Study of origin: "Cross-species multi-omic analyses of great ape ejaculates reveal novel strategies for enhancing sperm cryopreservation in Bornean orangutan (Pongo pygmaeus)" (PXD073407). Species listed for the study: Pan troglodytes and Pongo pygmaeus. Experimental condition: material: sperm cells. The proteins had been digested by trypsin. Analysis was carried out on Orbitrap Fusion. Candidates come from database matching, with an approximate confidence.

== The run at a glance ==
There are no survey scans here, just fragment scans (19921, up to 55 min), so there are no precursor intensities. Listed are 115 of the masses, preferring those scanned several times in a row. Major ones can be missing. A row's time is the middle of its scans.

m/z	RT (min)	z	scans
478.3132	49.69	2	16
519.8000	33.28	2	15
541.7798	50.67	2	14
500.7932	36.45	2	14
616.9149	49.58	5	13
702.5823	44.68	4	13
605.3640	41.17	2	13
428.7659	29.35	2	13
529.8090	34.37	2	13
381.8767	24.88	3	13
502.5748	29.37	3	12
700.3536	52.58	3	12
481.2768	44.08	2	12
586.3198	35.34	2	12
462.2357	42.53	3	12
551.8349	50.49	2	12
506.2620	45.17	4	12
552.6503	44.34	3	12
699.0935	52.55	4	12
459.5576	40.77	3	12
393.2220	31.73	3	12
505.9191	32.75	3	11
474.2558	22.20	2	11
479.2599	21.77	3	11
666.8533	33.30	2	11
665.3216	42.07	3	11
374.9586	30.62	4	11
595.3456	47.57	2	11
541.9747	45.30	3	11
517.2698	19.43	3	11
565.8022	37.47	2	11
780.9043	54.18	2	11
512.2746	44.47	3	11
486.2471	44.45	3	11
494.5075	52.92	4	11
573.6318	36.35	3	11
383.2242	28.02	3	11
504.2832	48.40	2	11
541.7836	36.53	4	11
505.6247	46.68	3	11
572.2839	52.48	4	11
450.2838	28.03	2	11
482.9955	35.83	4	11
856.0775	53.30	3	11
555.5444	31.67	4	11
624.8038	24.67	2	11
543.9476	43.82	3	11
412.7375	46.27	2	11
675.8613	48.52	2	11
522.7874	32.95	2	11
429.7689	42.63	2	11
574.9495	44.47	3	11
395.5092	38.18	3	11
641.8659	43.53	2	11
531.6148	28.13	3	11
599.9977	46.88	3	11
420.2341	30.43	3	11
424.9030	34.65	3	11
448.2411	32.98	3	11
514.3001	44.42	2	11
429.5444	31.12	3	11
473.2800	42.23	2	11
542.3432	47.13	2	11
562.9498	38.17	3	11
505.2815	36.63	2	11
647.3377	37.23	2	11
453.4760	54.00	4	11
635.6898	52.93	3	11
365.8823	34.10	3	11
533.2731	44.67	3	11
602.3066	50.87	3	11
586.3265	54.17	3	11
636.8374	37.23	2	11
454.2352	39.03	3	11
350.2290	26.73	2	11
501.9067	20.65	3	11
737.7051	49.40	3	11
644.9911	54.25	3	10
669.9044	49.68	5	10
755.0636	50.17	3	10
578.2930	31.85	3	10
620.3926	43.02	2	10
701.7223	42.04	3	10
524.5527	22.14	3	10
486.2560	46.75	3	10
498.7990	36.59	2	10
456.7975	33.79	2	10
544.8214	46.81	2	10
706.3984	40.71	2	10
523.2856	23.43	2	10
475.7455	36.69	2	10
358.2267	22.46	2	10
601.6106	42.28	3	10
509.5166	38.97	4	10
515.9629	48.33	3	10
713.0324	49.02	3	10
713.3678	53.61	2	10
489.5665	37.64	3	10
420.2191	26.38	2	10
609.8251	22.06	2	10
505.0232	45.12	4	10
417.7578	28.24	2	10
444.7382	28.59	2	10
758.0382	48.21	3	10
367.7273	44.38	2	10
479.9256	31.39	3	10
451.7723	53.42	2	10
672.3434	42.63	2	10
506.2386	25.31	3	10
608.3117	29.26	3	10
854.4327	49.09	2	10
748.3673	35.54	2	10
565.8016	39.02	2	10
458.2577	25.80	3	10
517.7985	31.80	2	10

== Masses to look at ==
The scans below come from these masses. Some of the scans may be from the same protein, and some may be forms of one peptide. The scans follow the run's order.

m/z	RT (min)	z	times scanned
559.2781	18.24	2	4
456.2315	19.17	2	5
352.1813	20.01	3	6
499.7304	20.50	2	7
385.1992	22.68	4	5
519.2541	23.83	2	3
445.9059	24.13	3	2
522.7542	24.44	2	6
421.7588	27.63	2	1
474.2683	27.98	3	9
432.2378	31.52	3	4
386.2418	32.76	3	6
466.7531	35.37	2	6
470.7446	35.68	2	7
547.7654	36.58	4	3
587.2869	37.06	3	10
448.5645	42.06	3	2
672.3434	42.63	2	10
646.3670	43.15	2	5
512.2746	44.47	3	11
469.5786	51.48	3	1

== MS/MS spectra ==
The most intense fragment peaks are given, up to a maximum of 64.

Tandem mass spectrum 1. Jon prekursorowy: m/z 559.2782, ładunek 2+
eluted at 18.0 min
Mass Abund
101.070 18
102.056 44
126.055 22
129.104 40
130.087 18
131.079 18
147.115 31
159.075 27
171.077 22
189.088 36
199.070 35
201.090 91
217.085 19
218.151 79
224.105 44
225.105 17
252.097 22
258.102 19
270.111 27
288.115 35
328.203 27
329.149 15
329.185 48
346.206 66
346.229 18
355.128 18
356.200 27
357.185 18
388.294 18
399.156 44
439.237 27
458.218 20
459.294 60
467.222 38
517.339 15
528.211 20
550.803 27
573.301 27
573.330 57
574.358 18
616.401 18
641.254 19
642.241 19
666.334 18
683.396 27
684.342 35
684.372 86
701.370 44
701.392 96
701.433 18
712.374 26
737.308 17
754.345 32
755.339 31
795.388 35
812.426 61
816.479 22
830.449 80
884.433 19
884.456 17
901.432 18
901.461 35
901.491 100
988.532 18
Explained peaks: 147.115 = y1 +K | 218.151 = y2 +A | 346.206 = y3 +Q | 459.294 = y4 +L | 573.330 = y5 +N | 701.392 = y6 +Q | 830.449 = y7 +E | 901.461 = y8 +A | 217.085 = b2 +ES | 288.115 = b3 +A | 130.087 = y1-NH3 | 329.185 = y3-NH3 | 684.372 = y6-NH3 | 812.426 = y7-H2O | 884.456 = y8-NH3 | 199.070 = b2-H2O | 270.111 = b3-H2O | 399.156 = b4-H2O | 641.254 = b6-H2O | 642.241 = b6-NH3 | 754.345 = b7-H2O | 102.056 = a1 | 189.088 = a2 | 159.075 = SA internal | 101.070 = Q immonium
Top hit: ESAEQNLQAK
Assignment confidence: 99%

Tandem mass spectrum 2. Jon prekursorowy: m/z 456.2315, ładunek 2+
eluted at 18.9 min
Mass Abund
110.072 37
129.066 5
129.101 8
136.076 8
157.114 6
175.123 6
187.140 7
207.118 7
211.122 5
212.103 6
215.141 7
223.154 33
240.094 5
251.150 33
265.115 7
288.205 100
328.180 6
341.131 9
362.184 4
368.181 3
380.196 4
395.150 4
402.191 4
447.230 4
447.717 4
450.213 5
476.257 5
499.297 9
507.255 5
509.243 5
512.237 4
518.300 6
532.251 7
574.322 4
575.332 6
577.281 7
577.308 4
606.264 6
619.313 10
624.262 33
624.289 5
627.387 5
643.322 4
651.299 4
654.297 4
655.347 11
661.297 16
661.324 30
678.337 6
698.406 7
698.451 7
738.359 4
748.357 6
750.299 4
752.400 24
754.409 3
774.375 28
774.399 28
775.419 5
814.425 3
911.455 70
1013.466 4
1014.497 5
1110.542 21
Explained peaks: 175.123 = y1 +R | 288.205 = y2 +L | 661.324 = y5 +EED | 774.399 = y6 +L | 251.150 = b2 +HL | 380.196 = b3 +E | 509.243 = b4 +E | 624.262 = b5 +D | 643.322 = y5-H2O | 362.184 = b3-H2O | 606.264 = b5-H2O | 223.154 = a2 | 447.230 = prec-H2O^2+ | 447.717 = prec-NH3^2+ | 110.072 = H immonium
Top hit: HLEEDLR
Assignment confidence: 98%

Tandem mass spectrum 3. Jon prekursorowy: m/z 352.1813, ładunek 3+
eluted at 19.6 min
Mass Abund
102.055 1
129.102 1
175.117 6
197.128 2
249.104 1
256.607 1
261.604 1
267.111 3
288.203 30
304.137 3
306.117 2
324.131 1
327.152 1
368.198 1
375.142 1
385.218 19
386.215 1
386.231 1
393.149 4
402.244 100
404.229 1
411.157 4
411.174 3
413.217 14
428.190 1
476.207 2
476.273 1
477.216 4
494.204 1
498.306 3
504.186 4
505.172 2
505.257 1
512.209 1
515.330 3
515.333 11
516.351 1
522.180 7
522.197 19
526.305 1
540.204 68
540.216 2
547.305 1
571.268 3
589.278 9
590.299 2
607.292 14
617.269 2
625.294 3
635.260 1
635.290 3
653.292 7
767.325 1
Explained peaks: 175.117 = y1 +R | 288.203 = y2 +I | 402.244 = y3 +N | 515.330 = y4 +L | 324.131 = b3 +HGE | 411.157 = b4 +S | 540.204 = b5 +E | 653.292 = b6 +L | 327.152 = b6^2+ | 767.325 = b7 +N | 385.218 = y3-NH3 | 498.306 = y4-NH3 | 306.117 = b3-H2O | 393.149 = b4-H2O | 522.197 = b5-H2O | 261.604 = b5-H2O^2+ | 635.290 = b6-H2O | 512.209 = a5 | 625.294 = a6 | 102.055 = E immonium
Top hit: HGESELNIR
Assignment confidence: 99%

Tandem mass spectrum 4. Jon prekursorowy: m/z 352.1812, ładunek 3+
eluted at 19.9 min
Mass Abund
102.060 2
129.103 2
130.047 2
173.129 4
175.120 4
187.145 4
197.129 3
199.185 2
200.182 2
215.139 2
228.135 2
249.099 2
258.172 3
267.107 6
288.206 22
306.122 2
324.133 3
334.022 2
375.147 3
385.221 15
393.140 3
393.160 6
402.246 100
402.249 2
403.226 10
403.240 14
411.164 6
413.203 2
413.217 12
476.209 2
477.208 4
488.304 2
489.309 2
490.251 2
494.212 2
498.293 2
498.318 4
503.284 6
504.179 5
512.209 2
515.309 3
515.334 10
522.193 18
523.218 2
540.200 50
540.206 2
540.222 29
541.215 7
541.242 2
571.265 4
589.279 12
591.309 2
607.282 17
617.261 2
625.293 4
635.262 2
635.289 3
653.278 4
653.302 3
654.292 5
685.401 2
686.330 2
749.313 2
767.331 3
Same precursor as scan 3 and at about the same time. The peaks in common include scan 3's b4, b5, b6, b7, y1, y2, y3 and y4.
Explained peaks: 175.120 = y1 +R | 288.206 = y2 +I | 402.246 = y3 +N | 515.334 = y4 +L | 258.172 = y4^2+ | 324.133 = b3 +HGE | 411.164 = b4 +S | 540.206 = b5 +E | 653.278 = b6 +L | 767.331 = b7 +N | 385.221 = y3-NH3 | 306.122 = b3-H2O | 522.193 = b5-H2O | 635.289 = b6-H2O | 749.313 = b7-H2O | 512.209 = a5 | 625.293 = a6 | 228.135 = LN internal
Top hit: HGESELNIR
Assignment confidence: 98%

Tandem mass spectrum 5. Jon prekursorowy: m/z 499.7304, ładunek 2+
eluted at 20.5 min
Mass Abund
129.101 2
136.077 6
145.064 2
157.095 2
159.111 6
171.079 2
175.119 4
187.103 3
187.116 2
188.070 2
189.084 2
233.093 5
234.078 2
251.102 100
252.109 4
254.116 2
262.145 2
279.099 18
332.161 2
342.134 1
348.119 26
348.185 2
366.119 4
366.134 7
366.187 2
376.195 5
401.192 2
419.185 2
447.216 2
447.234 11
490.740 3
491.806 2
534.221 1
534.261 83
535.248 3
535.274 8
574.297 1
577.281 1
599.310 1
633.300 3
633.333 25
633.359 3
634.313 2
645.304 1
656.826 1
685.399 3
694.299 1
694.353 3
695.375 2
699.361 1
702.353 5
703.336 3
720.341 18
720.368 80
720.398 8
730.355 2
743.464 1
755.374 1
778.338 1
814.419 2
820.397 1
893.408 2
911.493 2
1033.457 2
Explained peaks: 175.119 = y1 +R | 376.195 = y3 +NS | 447.234 = y4 +A | 534.261 = y5 +S | 633.333 = y6 +V | 720.368 = y7 +S | 279.099 = b2 +DY | 366.134 = b3 +S | 702.353 = y7-H2O | 703.336 = y7-NH3 | 348.119 = b3-H2O | 534.221 = b5-H2O | 251.102 = a2 | 136.077 = Y immonium
Top hit: DYSVSANSR
Assignment confidence: 99%

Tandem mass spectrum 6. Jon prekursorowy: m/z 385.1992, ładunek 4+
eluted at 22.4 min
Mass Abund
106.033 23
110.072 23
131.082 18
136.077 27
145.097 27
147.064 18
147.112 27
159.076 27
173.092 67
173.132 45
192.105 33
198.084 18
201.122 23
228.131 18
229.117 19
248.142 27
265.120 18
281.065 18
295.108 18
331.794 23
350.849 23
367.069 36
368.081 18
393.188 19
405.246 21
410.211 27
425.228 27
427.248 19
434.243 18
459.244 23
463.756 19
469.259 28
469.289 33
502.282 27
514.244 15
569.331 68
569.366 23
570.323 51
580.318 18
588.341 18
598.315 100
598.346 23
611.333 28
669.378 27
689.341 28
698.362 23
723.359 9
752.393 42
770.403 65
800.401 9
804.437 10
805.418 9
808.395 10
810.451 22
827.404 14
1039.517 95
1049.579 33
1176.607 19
Explained peaks: none made
Top hit: no reliable match

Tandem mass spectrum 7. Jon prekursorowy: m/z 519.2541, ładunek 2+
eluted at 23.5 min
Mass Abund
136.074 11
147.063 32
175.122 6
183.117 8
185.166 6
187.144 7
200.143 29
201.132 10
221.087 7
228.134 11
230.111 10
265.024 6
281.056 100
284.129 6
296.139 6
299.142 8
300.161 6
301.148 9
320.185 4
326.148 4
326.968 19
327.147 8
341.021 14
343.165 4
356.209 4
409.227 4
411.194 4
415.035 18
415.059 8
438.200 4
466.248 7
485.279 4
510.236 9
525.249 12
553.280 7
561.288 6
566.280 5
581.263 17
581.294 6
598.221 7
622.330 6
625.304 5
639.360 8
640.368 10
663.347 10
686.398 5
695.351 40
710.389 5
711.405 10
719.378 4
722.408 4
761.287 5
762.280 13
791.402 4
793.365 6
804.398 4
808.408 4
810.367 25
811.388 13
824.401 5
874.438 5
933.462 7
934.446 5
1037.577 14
Explained peaks: 230.111 = y2 +PN | 301.148 = y3 +A | 525.249 = y5 +SH | 695.351 = y7 +GI | 810.367 = y8 +D | 228.134 = b2 +NL | 343.165 = b3 +D | 808.408 = b8 | 284.129 = y3-NH3 | 200.143 = a2 | 296.139 = SHA internal
Top hit: NLDGISHAPN
Assignment confidence: 95%

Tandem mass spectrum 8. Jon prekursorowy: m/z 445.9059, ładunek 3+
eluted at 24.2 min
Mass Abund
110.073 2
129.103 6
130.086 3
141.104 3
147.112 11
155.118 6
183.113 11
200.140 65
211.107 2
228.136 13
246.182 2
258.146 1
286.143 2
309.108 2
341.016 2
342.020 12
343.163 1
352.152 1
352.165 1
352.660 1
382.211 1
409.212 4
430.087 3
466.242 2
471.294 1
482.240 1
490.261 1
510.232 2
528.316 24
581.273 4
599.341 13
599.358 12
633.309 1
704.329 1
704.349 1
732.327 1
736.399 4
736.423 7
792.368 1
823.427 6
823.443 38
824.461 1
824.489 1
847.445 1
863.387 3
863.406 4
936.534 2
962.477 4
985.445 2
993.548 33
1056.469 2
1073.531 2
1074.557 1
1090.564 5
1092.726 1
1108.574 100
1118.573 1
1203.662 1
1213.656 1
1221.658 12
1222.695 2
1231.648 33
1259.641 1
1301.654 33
Against scan 7, the neutral mass is about 298.20 Da heavier. Recurring here: scan 7's b2 and b3. Moved by the same mass: that scan's y2 to 528.316 (y5 here), y3 to 599.358 (y6 here), y5 to 823.443 (y8 here), y7 to 993.548 (y10 here), y8 to 1108.574 (y11 here).
Explained peaks: 147.112 = y1 +K | 246.182 = y2 +V | 528.316 = y5 +PNA | 599.358 = y6 +A | 736.399 = y7 +H | 823.443 = y8 +S | 936.534 = y9 +I | 993.548 = y10 +G | 1108.574 = y11 +D | 1221.658 = y12 +L | 228.136 = b2 +NL | 343.163 = b3 +D | 129.103 = y1-H2O | 130.086 = y1-NH3 | 1090.564 = y11-H2O | 1203.662 = y12-H2O | 211.107 = b2-NH3 | 200.140 = a2 | 258.146 = GIS internal | 286.143 = LDG internal | 382.211 = PNAV internal | 110.073 = H immonium
Top hit: NLDGISHAPNAVK
Assignment confidence: 99%

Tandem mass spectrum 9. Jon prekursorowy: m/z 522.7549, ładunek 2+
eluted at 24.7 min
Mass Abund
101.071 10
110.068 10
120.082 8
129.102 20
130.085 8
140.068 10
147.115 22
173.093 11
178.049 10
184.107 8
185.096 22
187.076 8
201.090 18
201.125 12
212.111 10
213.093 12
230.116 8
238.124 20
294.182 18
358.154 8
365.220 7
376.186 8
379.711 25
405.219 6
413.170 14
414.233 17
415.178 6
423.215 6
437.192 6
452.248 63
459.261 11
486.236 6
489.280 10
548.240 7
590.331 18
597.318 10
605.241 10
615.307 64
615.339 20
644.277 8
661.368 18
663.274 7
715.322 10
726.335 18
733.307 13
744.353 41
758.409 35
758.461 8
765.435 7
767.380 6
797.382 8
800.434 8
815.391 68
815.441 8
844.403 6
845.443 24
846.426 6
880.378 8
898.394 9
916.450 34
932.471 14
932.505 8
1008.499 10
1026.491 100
Explained peaks: 147.115 = y1 +K | 294.182 = y2 +F | 365.220 = y3 +A | 452.248 = y4 +S | 615.307 = y5 +Y | 744.353 = y6 +E | 815.391 = y7 +A | 916.450 = y8 +T | 230.116 = b2 +QT | 898.394 = b8 | 129.102 = y1-H2O | 130.085 = y1-NH3 | 726.335 = y6-H2O | 797.382 = y7-H2O | 413.170 = b4-NH3 | 663.274 = b6-NH3 | 733.307 = b7-H2O | 880.378 = b8-H2O | 101.071 = a1 | 173.093 = TA internal | 120.082 = F immonium
Top hit: QTAEYSAFK
Assignment confidence: 99%

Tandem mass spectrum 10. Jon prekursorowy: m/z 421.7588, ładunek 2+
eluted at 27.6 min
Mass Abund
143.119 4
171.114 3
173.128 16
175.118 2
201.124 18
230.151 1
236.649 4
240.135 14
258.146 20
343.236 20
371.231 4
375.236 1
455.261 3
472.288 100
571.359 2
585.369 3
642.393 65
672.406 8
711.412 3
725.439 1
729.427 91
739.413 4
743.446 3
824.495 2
Explained peaks: 175.118 = y1 +R | 375.236 = y3 +VT | 472.288 = y4 +P | 236.649 = y4^2+ | 585.369 = y5 +L | 642.393 = y6 +G | 729.427 = y7 +S | 201.124 = b2 +IS | 258.146 = b3 +G | 371.231 = b4 +L | 455.261 = y4-NH3 | 711.412 = y7-H2O | 240.135 = b3-H2O | 173.128 = a2 | 230.151 = a3 | 343.236 = a4 | 143.119 = GL-CO internal | 171.114 = GL internal
Top hit: ISGLPVTR
Assignment confidence: 99%

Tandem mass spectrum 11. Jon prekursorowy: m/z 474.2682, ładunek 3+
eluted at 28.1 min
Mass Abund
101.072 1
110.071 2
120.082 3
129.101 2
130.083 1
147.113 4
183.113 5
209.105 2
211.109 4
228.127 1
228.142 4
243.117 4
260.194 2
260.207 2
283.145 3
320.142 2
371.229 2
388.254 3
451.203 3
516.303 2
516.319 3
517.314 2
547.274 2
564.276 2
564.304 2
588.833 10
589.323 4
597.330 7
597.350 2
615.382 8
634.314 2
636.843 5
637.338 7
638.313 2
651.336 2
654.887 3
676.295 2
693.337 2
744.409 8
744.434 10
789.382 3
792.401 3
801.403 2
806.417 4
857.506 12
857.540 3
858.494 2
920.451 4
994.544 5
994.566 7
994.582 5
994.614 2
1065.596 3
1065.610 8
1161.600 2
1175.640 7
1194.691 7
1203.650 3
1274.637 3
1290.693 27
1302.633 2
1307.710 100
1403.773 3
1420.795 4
Explained peaks: 147.113 = y1 +K | 260.194 = y2 +L | 388.254 = y3 +Q | 516.319 = y4 +Q | 615.382 = y5 +V | 744.434 = y6 +E | 857.506 = y7 +L | 994.566 = y8 +H | 1065.610 = y9 +A | 597.330 = y10^2+ +Q | 1307.710 = y11 +N | 806.417 = b7 | 1161.600 = b10 +VQQ | 129.101 = y1-H2O | 371.229 = y3-NH3 | 1175.640 = y10-H2O | 588.833 = y10-NH3^2+ | 1290.693 = y11-NH3 | 211.109 = b2-NH3 | 789.382 = b7-NH3 | 1420.795 = prec | 209.105 = AH internal | 451.203 = NQAH internal | 101.072 = Q immonium | 110.071 = H immonium
Top hit: LNQAHLEVQQLK
Assignment confidence: 99%

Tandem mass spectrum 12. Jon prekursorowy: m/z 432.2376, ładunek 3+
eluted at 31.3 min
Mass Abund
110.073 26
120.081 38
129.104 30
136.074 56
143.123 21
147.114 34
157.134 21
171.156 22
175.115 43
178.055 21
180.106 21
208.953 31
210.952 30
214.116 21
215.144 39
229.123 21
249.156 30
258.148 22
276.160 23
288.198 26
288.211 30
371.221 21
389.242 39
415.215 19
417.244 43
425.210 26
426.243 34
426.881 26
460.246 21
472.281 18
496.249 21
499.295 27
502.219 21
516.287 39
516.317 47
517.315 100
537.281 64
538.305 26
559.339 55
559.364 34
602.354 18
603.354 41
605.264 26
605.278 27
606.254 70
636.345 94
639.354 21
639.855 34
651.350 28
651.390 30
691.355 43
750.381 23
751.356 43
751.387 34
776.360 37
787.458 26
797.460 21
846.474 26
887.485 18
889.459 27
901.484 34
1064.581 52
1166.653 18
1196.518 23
Explained peaks: 147.114 = y1 +K | 276.160 = y2 +E | 389.242 = y3 +I | 559.339 = y5 +GI | 787.458 = y7 +DI | 1166.653 = y10 +LEH | 129.104 = y1-H2O | 258.148 = y2-H2O | 605.264 = b5-H2O | 606.254 = b5-NH3 | 776.360 = b7-NH3 | 889.459 = b8-NH3 | 426.243 = prec-H2O^3+ | 110.073 = H immonium
Top hit: QLEHDIGIIEK
Assignment confidence: 99%

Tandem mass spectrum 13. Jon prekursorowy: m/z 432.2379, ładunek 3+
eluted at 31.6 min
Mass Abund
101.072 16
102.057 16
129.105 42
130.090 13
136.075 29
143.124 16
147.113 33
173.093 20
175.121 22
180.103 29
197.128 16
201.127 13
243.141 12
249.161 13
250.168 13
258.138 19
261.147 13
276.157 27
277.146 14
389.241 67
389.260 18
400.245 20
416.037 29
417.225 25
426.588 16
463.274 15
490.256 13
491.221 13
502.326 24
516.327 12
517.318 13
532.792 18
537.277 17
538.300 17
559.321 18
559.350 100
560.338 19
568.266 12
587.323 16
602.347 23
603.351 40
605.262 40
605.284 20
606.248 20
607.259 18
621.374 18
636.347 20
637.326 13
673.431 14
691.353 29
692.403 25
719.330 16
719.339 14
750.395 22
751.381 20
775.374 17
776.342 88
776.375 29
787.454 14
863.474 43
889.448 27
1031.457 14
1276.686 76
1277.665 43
Same precursor as scan 12 and at about the same time. Recurring here: that scan's y1, y2, y3, y5 and y7.
Explained peaks: 147.113 = y1 +K | 276.157 = y2 +E | 389.241 = y3 +I | 502.326 = y4 +I | 559.350 = y5 +G | 787.454 = y7 +DI | 606.248 = b5-NH3 | 719.339 = b6-NH3 | 775.374 = b7-H2O | 889.448 = b8-NH3 | 101.072 = a1 | 102.057 = E immonium
Top hit: QLEHDIGIIEK
Assignment confidence: 99%

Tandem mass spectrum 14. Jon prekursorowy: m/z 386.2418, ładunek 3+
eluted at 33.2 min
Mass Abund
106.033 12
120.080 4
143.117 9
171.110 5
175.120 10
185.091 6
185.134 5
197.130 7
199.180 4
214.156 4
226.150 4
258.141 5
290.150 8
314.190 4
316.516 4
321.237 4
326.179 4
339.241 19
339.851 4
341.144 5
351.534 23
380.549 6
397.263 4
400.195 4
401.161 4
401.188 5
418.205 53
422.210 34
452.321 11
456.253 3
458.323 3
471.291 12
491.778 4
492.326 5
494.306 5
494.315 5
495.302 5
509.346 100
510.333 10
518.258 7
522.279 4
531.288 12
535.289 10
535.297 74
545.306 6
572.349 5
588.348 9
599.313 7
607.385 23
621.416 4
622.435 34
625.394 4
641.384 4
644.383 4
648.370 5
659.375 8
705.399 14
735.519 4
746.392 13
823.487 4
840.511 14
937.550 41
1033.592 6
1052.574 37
Explained peaks: 422.210 = y3 +M[Oxidation]QK | 535.289 = y4 +L | 648.370 = y5 +I | 705.399 = y6 +G | 226.150 = b2 +KP | 339.241 = b3 +I | 452.321 = b4 +I | 509.346 = b5 +G | 622.435 = b6 +I | 735.519 = b7 +L | 258.141 = y2-NH3 | 471.291 = y4-CH4SO | 518.258 = y4-NH3 | 492.326 = b5-NH3
Top hit: KPIIGILM[Oxidation]QK
Assignment confidence: 99%

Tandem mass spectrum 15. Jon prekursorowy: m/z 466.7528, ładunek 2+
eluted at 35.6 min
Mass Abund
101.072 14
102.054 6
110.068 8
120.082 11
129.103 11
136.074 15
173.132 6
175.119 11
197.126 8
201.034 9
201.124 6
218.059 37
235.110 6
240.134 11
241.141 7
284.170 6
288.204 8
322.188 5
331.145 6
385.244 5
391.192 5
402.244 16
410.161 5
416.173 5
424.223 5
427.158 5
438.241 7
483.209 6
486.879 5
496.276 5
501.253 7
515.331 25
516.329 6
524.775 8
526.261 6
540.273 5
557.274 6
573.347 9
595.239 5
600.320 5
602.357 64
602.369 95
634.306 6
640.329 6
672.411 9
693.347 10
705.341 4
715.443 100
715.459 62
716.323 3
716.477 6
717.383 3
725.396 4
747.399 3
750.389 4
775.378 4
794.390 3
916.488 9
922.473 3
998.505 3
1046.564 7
Explained peaks: 175.119 = y1 +R | 288.204 = y2 +L | 402.244 = y3 +N | 515.331 = y4 +L | 602.357 = y5 +S | 715.443 = y6 +L | 438.241 = y7^2+ +C[Carbamidomethyl] | 218.059 = b2 +GC[Carbamidomethyl] | 331.145 = b3 +L
Top hit: GC[Carbamidomethyl]LSLNLR
Assignment confidence: 99%

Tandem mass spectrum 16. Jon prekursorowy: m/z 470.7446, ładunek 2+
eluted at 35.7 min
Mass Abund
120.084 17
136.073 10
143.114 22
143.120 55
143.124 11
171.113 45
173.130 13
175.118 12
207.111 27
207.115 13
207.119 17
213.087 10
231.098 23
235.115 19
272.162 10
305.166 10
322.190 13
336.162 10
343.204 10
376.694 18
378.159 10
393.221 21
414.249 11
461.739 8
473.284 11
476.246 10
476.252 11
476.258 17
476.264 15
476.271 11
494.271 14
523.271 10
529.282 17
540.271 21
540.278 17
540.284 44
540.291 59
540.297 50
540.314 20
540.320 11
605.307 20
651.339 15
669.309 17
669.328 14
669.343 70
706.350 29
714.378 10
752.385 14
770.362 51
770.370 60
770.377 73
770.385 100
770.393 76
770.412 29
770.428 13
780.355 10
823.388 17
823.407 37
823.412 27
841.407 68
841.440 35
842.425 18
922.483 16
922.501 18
Explained peaks: 175.118 = y1 +R | 322.190 = y2 +F | 393.221 = y3 +A | 540.291 = y4 +F | 669.343 = y5 +E | 770.385 = y6 +T | 841.407 = y7 +A | 171.113 = b2 +VA | 272.162 = b3 +T | 305.166 = y2-NH3 | 523.271 = y4-NH3 | 752.385 = y6-H2O | 376.694 = y6-H2O^2+ | 823.412 = y7-H2O | 143.120 = a2 | 461.739 = prec-H2O^2+
Top hit: VATEFAFR
Assignment confidence: 90%

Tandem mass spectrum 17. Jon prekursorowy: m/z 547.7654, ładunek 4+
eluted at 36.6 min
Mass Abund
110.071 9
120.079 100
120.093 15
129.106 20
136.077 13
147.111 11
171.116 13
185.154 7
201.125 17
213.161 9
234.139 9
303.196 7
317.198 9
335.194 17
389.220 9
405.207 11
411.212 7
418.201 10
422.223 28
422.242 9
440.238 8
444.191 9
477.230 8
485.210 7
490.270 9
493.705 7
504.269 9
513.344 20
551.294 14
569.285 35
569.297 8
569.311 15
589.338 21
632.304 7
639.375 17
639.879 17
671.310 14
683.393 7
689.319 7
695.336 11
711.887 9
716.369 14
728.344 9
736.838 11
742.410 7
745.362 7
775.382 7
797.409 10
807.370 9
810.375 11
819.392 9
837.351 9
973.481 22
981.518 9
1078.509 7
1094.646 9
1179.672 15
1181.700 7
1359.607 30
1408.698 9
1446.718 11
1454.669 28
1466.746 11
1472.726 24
Explained peaks: 147.111 = y1 +K | 335.194 = y3 +TS | 422.223 = y4 +S | 569.297 = y5 +F | 716.369 = y6 +F | 973.481 = y9 +GSL | 1466.746 = y13 | 807.370 = y14^2+ +M[Oxidation] | 837.351 = b7 | 1078.509 = b9 +LQ | 1359.607 = b12 +HGS | 736.838 = b13^2+ +L | 810.375 = b14^2+ +F | 671.310 = b12-H2O^2+ | 1408.698 = b13-CH4SO | 1454.669 = b13-H2O | 728.344 = b13-NH3^2+ | 110.071 = H immonium | 120.079 = F immonium
Top hit: LKGEM[Oxidation]M[Oxidation]DLQHGSLFFSTSK
Assignment confidence: 99%

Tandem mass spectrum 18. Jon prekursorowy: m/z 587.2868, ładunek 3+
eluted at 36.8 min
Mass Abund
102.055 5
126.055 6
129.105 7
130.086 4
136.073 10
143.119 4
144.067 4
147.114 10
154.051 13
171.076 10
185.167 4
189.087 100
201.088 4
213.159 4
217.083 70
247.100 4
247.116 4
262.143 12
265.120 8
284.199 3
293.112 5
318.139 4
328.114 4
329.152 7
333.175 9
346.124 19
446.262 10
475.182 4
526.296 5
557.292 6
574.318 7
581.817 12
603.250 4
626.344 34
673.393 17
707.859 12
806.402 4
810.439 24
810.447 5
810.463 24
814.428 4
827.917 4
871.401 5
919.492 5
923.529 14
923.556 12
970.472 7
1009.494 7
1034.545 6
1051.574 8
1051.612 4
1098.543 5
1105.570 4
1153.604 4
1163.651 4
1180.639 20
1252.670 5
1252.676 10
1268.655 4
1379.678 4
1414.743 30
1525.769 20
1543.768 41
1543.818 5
Explained peaks: 147.114 = y1 +K | 262.143 = y2 +D | 333.175 = y3 +A | 446.262 = y4 +L | 574.318 = y5 +Q | 673.393 = y6 +V | 810.447 = y7 +H | 923.529 = y8 +L | 1051.574 = y9 +Q | 526.296 = y9^2+ | 1180.639 = y10 +E | 626.344 = y11^2+ +A | 1414.743 = y12 +Y | 707.859 = y12^2+ | 1543.768 = y13 +E | 217.083 = b2 +SE | 346.124 = b3 +E | 130.086 = y1-NH3 | 557.292 = y5-NH3 | 1034.545 = y9-NH3 | 581.817 = y10-H2O^2+ | 1525.769 = y13-H2O | 827.917 = y14-H2O^2+ | 328.114 = b3-H2O | 189.087 = a2 | 201.088 = AE internal | 265.120 = EY-CO internal | 293.112 = EY internal | 102.055 = E immonium | 136.073 = Y immonium
Top hit: SEEYAEQLHVQLADK
Assignment confidence: 99%

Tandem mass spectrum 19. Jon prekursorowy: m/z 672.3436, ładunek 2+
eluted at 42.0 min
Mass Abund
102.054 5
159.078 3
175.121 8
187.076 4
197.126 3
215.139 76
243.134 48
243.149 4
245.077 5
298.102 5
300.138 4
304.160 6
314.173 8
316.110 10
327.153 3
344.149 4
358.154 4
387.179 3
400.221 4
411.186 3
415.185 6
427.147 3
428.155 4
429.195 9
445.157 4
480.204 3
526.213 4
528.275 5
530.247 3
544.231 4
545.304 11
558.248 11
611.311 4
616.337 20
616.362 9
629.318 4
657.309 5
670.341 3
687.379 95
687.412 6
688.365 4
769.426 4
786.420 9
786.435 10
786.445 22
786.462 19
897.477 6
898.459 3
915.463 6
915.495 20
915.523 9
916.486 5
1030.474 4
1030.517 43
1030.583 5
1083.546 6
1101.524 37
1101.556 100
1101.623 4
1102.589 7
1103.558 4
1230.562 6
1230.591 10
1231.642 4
Explained peaks: 175.121 = y1 +R | 304.160 = y2 +E | 545.304 = y4 +QL | 616.337 = y5 +A | 687.379 = y6 +A | 786.445 = y7 +V | 915.495 = y8 +E | 1030.517 = y9 +D | 1101.556 = y10 +A | 1230.591 = y11 +E | 243.134 = b2 +LE | 314.173 = b3 +A | 429.195 = b4 +D | 558.248 = b5 +E | 657.309 = b6 +V | 400.221 = y3-NH3 | 528.275 = y4-NH3 | 670.341 = y6-NH3 | 769.426 = y7-NH3 | 897.477 = y8-H2O | 898.459 = y8-NH3 | 1083.546 = y10-H2O | 411.186 = b4-H2O | 215.139 = a2 | 530.247 = a5 | 629.318 = a6 | 245.077 = DE internal | 415.185 = ADEV internal | 445.157 = EADE internal | 102.054 = E immonium
Top hit: LEADEVAAQLER
Assignment confidence: 99%

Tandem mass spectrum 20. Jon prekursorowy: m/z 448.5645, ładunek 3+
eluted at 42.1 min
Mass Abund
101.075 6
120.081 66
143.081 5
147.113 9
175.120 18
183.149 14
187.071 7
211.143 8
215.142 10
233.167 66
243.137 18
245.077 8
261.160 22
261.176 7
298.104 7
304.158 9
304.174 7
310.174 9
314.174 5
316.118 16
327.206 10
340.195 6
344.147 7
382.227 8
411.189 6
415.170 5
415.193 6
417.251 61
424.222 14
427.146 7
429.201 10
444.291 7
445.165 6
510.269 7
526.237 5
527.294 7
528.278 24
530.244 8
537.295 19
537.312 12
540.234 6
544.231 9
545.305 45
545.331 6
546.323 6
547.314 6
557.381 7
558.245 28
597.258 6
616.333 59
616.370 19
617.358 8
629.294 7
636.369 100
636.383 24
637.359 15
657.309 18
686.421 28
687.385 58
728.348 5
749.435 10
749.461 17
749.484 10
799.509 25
The same neutral mass as scan 19, at another charge and at about the same time. Shared peaks include scan 19's b4, b5, b6, y1, y2, y4, y5 and y6.
Explained peaks: 175.120 = y1 +R | 304.158 = y2 +E | 417.251 = y3 +L | 545.305 = y4 +Q | 616.333 = y5 +A | 687.385 = y6 +A | 243.137 = b2 +LE | 314.174 = b3 +A | 429.201 = b4 +D | 558.245 = b5 +E | 657.309 = b6 +V | 728.348 = b7 +A | 527.294 = y4-H2O | 528.278 = y4-NH3 | 411.189 = b4-H2O | 540.234 = b5-H2O | 215.142 = a2 | 530.244 = a5 | 344.147 = DEV internal
Top hit: LEADEVAAQLER
Assignment confidence: 99%

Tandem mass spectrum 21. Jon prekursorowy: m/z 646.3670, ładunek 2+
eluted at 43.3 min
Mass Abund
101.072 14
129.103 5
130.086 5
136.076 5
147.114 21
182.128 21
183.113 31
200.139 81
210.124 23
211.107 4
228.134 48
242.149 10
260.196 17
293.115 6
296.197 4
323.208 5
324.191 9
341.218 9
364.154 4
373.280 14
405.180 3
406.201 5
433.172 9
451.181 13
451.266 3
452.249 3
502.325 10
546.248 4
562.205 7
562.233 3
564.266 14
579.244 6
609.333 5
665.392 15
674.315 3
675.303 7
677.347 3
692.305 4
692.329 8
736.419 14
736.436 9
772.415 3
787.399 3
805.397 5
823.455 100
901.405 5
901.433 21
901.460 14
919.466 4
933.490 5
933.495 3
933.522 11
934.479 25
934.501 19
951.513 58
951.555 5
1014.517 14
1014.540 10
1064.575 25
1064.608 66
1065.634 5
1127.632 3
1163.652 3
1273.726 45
Explained peaks: 147.114 = y1 +K | 260.196 = y2 +I | 373.280 = y3 +I | 502.325 = y4 +E | 665.392 = y5 +Y | 736.419 = y6 +A | 823.455 = y7 +S | 951.513 = y8 +Q | 1064.608 = y9 +I | 1163.652 = y10 +V | 228.134 = b2 +QV | 341.218 = b3 +I | 919.466 = b8 | 129.103 = y1-H2O | 130.086 = y1-NH3 | 933.495 = y8-H2O | 934.479 = y8-NH3 | 210.124 = b2-H2O | 211.107 = b2-NH3 | 323.208 = b3-H2O | 324.191 = b3-NH3 | 451.266 = b4-H2O | 452.249 = b4-NH3 | 609.333 = b6-H2O | 901.433 = b8-H2O | 1014.517 = b9-H2O | 1127.632 = b10-H2O | 101.072 = a1 | 200.139 = a2 | 242.149 = IQ internal | 293.115 = YE internal | 451.181 = SAYE internal | 136.076 = Y immonium
Top hit: QVIQSAYEIIK
Assignment confidence: 99%

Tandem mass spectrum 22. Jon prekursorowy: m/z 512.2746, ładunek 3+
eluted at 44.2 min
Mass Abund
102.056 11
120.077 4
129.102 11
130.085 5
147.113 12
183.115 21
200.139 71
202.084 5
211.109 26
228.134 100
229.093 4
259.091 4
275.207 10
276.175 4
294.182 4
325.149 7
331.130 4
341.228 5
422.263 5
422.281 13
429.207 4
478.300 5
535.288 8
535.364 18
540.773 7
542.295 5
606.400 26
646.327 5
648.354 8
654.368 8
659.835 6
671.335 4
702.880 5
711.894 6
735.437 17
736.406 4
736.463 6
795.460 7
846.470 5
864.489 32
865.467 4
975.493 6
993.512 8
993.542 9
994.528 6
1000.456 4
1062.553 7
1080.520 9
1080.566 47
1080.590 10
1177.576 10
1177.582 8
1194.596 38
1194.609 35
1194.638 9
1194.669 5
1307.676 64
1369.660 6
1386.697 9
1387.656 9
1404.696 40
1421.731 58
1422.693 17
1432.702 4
Explained peaks: 147.113 = y1 +K | 275.207 = y2 +K | 422.281 = y3 +F | 535.364 = y4 +L | 606.400 = y5 +A | 735.437 = y6 +E | 864.489 = y7 +E | 993.512 = y8 +E | 1080.566 = y9 +S | 540.773 = y9^2+ | 1194.596 = y10 +N | 1307.676 = y11 +L | 1421.731 = y12 +N | 228.134 = b2 +IN | 542.295 = b5 +LNS | 671.335 = b6 +E | 1000.456 = b9 +EEA | 129.102 = y1-H2O | 130.085 = y1-NH3 | 846.470 = y7-H2O | 1062.553 = y9-H2O | 1177.576 = y10-NH3 | 1404.696 = y12-NH3 | 211.109 = b2-NH3 | 200.139 = a2 | 202.084 = NS internal | 259.091 = EE internal | 429.207 = NLNS internal | 102.056 = E immonium
Top hit: INLNSEEEALFKK
Assignment confidence: 99%

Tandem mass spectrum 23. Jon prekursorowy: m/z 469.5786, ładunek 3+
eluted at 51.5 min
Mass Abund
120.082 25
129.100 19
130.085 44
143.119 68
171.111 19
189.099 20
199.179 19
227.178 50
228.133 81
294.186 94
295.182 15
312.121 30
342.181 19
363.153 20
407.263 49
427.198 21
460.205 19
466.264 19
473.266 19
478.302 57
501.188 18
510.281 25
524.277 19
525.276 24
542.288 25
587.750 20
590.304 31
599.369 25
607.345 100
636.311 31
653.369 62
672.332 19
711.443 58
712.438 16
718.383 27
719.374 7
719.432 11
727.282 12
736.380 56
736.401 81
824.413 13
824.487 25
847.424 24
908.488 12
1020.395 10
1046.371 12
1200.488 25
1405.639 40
Against scan 22, the neutral mass is about 128.09 Da lighter. Recurring here: scan 22's b2 and b5. Shifted by that mass: that scan's y3 to 294.186 (y2 here), y5 to 478.302 (y4 here), y6 to 607.345 (y5 here).
Explained peaks: 294.186 = y2 +FK | 407.263 = y3 +L | 478.302 = y4 +A | 607.345 = y5 +E | 736.380 = y6 +E | 590.304 = y10^2+ | 228.133 = b2 +IN | 542.288 = b5 +LNS | 130.085 = y1-NH3 | 718.383 = y6-H2O | 719.374 = y6-NH3 | 847.424 = y7-H2O | 524.277 = b5-H2O | 525.276 = b5-NH3 | 120.082 = F immonium
Top hit: INLNSEEEALFK
Assignment confidence: 99%

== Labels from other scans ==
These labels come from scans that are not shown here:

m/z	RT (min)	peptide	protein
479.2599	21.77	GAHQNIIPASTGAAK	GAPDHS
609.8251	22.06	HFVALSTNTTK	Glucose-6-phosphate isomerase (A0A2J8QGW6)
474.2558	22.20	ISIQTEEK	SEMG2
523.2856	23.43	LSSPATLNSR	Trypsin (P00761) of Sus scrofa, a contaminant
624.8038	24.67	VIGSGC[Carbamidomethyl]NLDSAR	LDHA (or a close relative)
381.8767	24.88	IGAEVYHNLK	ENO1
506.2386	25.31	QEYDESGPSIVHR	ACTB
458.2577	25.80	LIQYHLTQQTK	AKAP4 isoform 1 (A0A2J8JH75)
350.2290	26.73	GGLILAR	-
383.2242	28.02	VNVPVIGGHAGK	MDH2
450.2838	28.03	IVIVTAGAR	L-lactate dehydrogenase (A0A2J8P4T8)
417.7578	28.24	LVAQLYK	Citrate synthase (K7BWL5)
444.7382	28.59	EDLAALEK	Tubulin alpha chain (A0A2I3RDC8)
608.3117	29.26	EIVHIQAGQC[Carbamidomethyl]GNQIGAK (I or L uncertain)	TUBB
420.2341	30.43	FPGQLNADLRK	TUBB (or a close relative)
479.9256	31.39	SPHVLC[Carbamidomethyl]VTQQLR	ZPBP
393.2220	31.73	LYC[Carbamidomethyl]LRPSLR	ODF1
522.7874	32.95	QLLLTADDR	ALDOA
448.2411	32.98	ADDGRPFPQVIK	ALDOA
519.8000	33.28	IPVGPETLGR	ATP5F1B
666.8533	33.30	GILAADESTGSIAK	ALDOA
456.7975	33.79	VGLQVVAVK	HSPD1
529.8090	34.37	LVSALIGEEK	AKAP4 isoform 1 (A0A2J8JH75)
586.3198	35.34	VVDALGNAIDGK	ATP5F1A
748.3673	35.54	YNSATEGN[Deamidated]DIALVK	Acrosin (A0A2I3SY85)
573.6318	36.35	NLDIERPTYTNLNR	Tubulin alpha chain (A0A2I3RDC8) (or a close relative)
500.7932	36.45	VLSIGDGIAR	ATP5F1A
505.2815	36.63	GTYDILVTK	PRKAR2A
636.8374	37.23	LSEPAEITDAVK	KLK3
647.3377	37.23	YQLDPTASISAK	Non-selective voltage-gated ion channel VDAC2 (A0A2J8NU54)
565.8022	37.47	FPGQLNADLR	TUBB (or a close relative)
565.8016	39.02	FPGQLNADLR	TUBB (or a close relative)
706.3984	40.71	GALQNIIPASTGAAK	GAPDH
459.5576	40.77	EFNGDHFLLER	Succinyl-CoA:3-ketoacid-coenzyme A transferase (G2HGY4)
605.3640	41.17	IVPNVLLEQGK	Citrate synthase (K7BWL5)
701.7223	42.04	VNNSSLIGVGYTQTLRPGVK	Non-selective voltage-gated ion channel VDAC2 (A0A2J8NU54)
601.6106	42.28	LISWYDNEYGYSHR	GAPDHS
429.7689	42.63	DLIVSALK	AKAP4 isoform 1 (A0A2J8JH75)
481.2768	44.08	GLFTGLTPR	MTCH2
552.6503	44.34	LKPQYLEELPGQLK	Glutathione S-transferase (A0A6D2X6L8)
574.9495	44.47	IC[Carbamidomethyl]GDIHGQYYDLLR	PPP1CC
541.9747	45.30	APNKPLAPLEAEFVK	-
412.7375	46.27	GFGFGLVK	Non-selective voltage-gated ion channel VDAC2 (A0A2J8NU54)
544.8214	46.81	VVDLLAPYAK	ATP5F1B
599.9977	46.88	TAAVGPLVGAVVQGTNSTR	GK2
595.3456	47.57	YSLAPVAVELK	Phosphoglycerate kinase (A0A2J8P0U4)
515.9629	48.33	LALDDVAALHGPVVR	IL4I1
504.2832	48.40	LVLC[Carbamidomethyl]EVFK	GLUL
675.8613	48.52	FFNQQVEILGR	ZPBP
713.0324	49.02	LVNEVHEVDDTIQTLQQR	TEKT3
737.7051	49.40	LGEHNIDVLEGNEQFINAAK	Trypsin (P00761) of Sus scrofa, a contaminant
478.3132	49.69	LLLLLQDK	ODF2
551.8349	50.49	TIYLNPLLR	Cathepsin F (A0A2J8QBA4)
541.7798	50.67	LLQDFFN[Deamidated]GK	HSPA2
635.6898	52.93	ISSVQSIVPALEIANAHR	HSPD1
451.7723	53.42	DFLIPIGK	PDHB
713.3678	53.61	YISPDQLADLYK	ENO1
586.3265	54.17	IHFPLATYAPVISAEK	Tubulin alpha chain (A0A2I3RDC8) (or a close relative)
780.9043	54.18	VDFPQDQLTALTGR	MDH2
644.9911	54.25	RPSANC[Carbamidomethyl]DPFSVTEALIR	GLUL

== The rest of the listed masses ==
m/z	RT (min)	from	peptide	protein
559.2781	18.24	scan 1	ESAEQNLQAK	TEKT2
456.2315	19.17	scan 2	HLEEDLR	TEKT2
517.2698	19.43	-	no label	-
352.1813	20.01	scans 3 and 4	HGESELNIR	a variant or close relative of PFKFB2
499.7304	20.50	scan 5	DYSVSANSR	L-lactate dehydrogenase (A0A2J8P4T8)
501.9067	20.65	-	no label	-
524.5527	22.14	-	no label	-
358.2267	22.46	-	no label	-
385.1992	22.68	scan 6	no label	-
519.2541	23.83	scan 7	NLDGISHAPN	GGH
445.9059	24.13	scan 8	NLDGISHAPNAVK	GGH
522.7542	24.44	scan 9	QTAEYSAFK	ODF2
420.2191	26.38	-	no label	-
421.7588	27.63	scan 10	ISGLPVTR	L-lactate dehydrogenase (A0A2J8P4T8)
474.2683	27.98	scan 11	LNQAHLEVQQLK	ODF2
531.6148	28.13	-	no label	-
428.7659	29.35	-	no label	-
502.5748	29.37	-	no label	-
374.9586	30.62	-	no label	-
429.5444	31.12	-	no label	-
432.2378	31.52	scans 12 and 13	QLEHDIGIIEK	ENKUR isoform 4 (A0A2J8MNL1)
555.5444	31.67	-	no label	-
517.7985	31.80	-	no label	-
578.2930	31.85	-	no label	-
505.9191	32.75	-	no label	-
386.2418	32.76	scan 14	KPIIGILM[Oxidation]QK	GGH
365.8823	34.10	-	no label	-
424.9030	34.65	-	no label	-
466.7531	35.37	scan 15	GC[Carbamidomethyl]LSLNLR	TEKT2
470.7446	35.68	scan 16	VATEFAFR	TEKT2
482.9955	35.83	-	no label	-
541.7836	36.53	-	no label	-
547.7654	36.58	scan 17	LKGEM[Oxidation]M[Oxidation]DLQHGSLFFSTSK	L-lactate dehydrogenase (A0A2J8P4T8)
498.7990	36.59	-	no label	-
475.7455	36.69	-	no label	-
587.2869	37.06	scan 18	SEEYAEQLHVQLADK	ODF2
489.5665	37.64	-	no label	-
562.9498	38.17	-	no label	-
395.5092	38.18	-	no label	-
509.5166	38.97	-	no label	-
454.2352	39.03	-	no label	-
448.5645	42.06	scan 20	LEADEVAAQLER	ODF2
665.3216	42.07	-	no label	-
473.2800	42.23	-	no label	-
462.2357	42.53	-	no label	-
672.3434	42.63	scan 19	LEADEVAAQLER	ODF2
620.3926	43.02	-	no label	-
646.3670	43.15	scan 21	QVIQSAYEIIK	L-lactate dehydrogenase (A0A2J8P4T8)
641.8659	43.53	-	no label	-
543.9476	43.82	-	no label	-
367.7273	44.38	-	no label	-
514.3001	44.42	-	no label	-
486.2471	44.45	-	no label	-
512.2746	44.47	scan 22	INLNSEEEALFKK	L-lactate dehydrogenase (A0A2J8P4T8)
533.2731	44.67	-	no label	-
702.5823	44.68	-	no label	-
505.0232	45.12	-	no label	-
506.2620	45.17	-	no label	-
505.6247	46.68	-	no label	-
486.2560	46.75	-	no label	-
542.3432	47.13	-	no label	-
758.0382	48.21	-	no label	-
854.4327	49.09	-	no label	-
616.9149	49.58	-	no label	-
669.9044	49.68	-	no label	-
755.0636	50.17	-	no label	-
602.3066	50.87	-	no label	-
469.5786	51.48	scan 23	INLNSEEEALFK	L-lactate dehydrogenase (A0A2J8P4T8)
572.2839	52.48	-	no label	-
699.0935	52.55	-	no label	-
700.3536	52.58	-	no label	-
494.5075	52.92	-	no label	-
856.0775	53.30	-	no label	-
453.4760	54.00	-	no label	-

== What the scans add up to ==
- Scans 1, 2, 15 and 16: 4 peptides of Tektin (TEKT2, A0A6D2WYS0, Pan troglodytes). These scans cover residues 97-106, 188-195, 259-266 and 299-305 of its 430 residues.
- Scans 5, 10, 17, 21, 22 and 23: 6 peptides of L-lactate dehydrogenase (CK820_G0005636, A0A2J8P4T8, Pan troglodytes). These scans cover residues 58-76, 82-90, 150-157, 233-243 and 306-318 of its 332 residues.
- Scans 7, 8 and 14: 3 peptides of folate gamma-glutamyl hydrolase (GGH, H2QW82, Pan troglodytes). These scans cover residues 33-42 and 254-266 of its 318 residues.
- Scans 9, 11, 18, 19 and 20: 4 peptides of Outer dense fiber protein 2 (ODF2, A0A6D2W3W4, Pan troglodytes). These scans cover residues 416-430, 497-505, 522-533 and 555-566 of its 829 residues.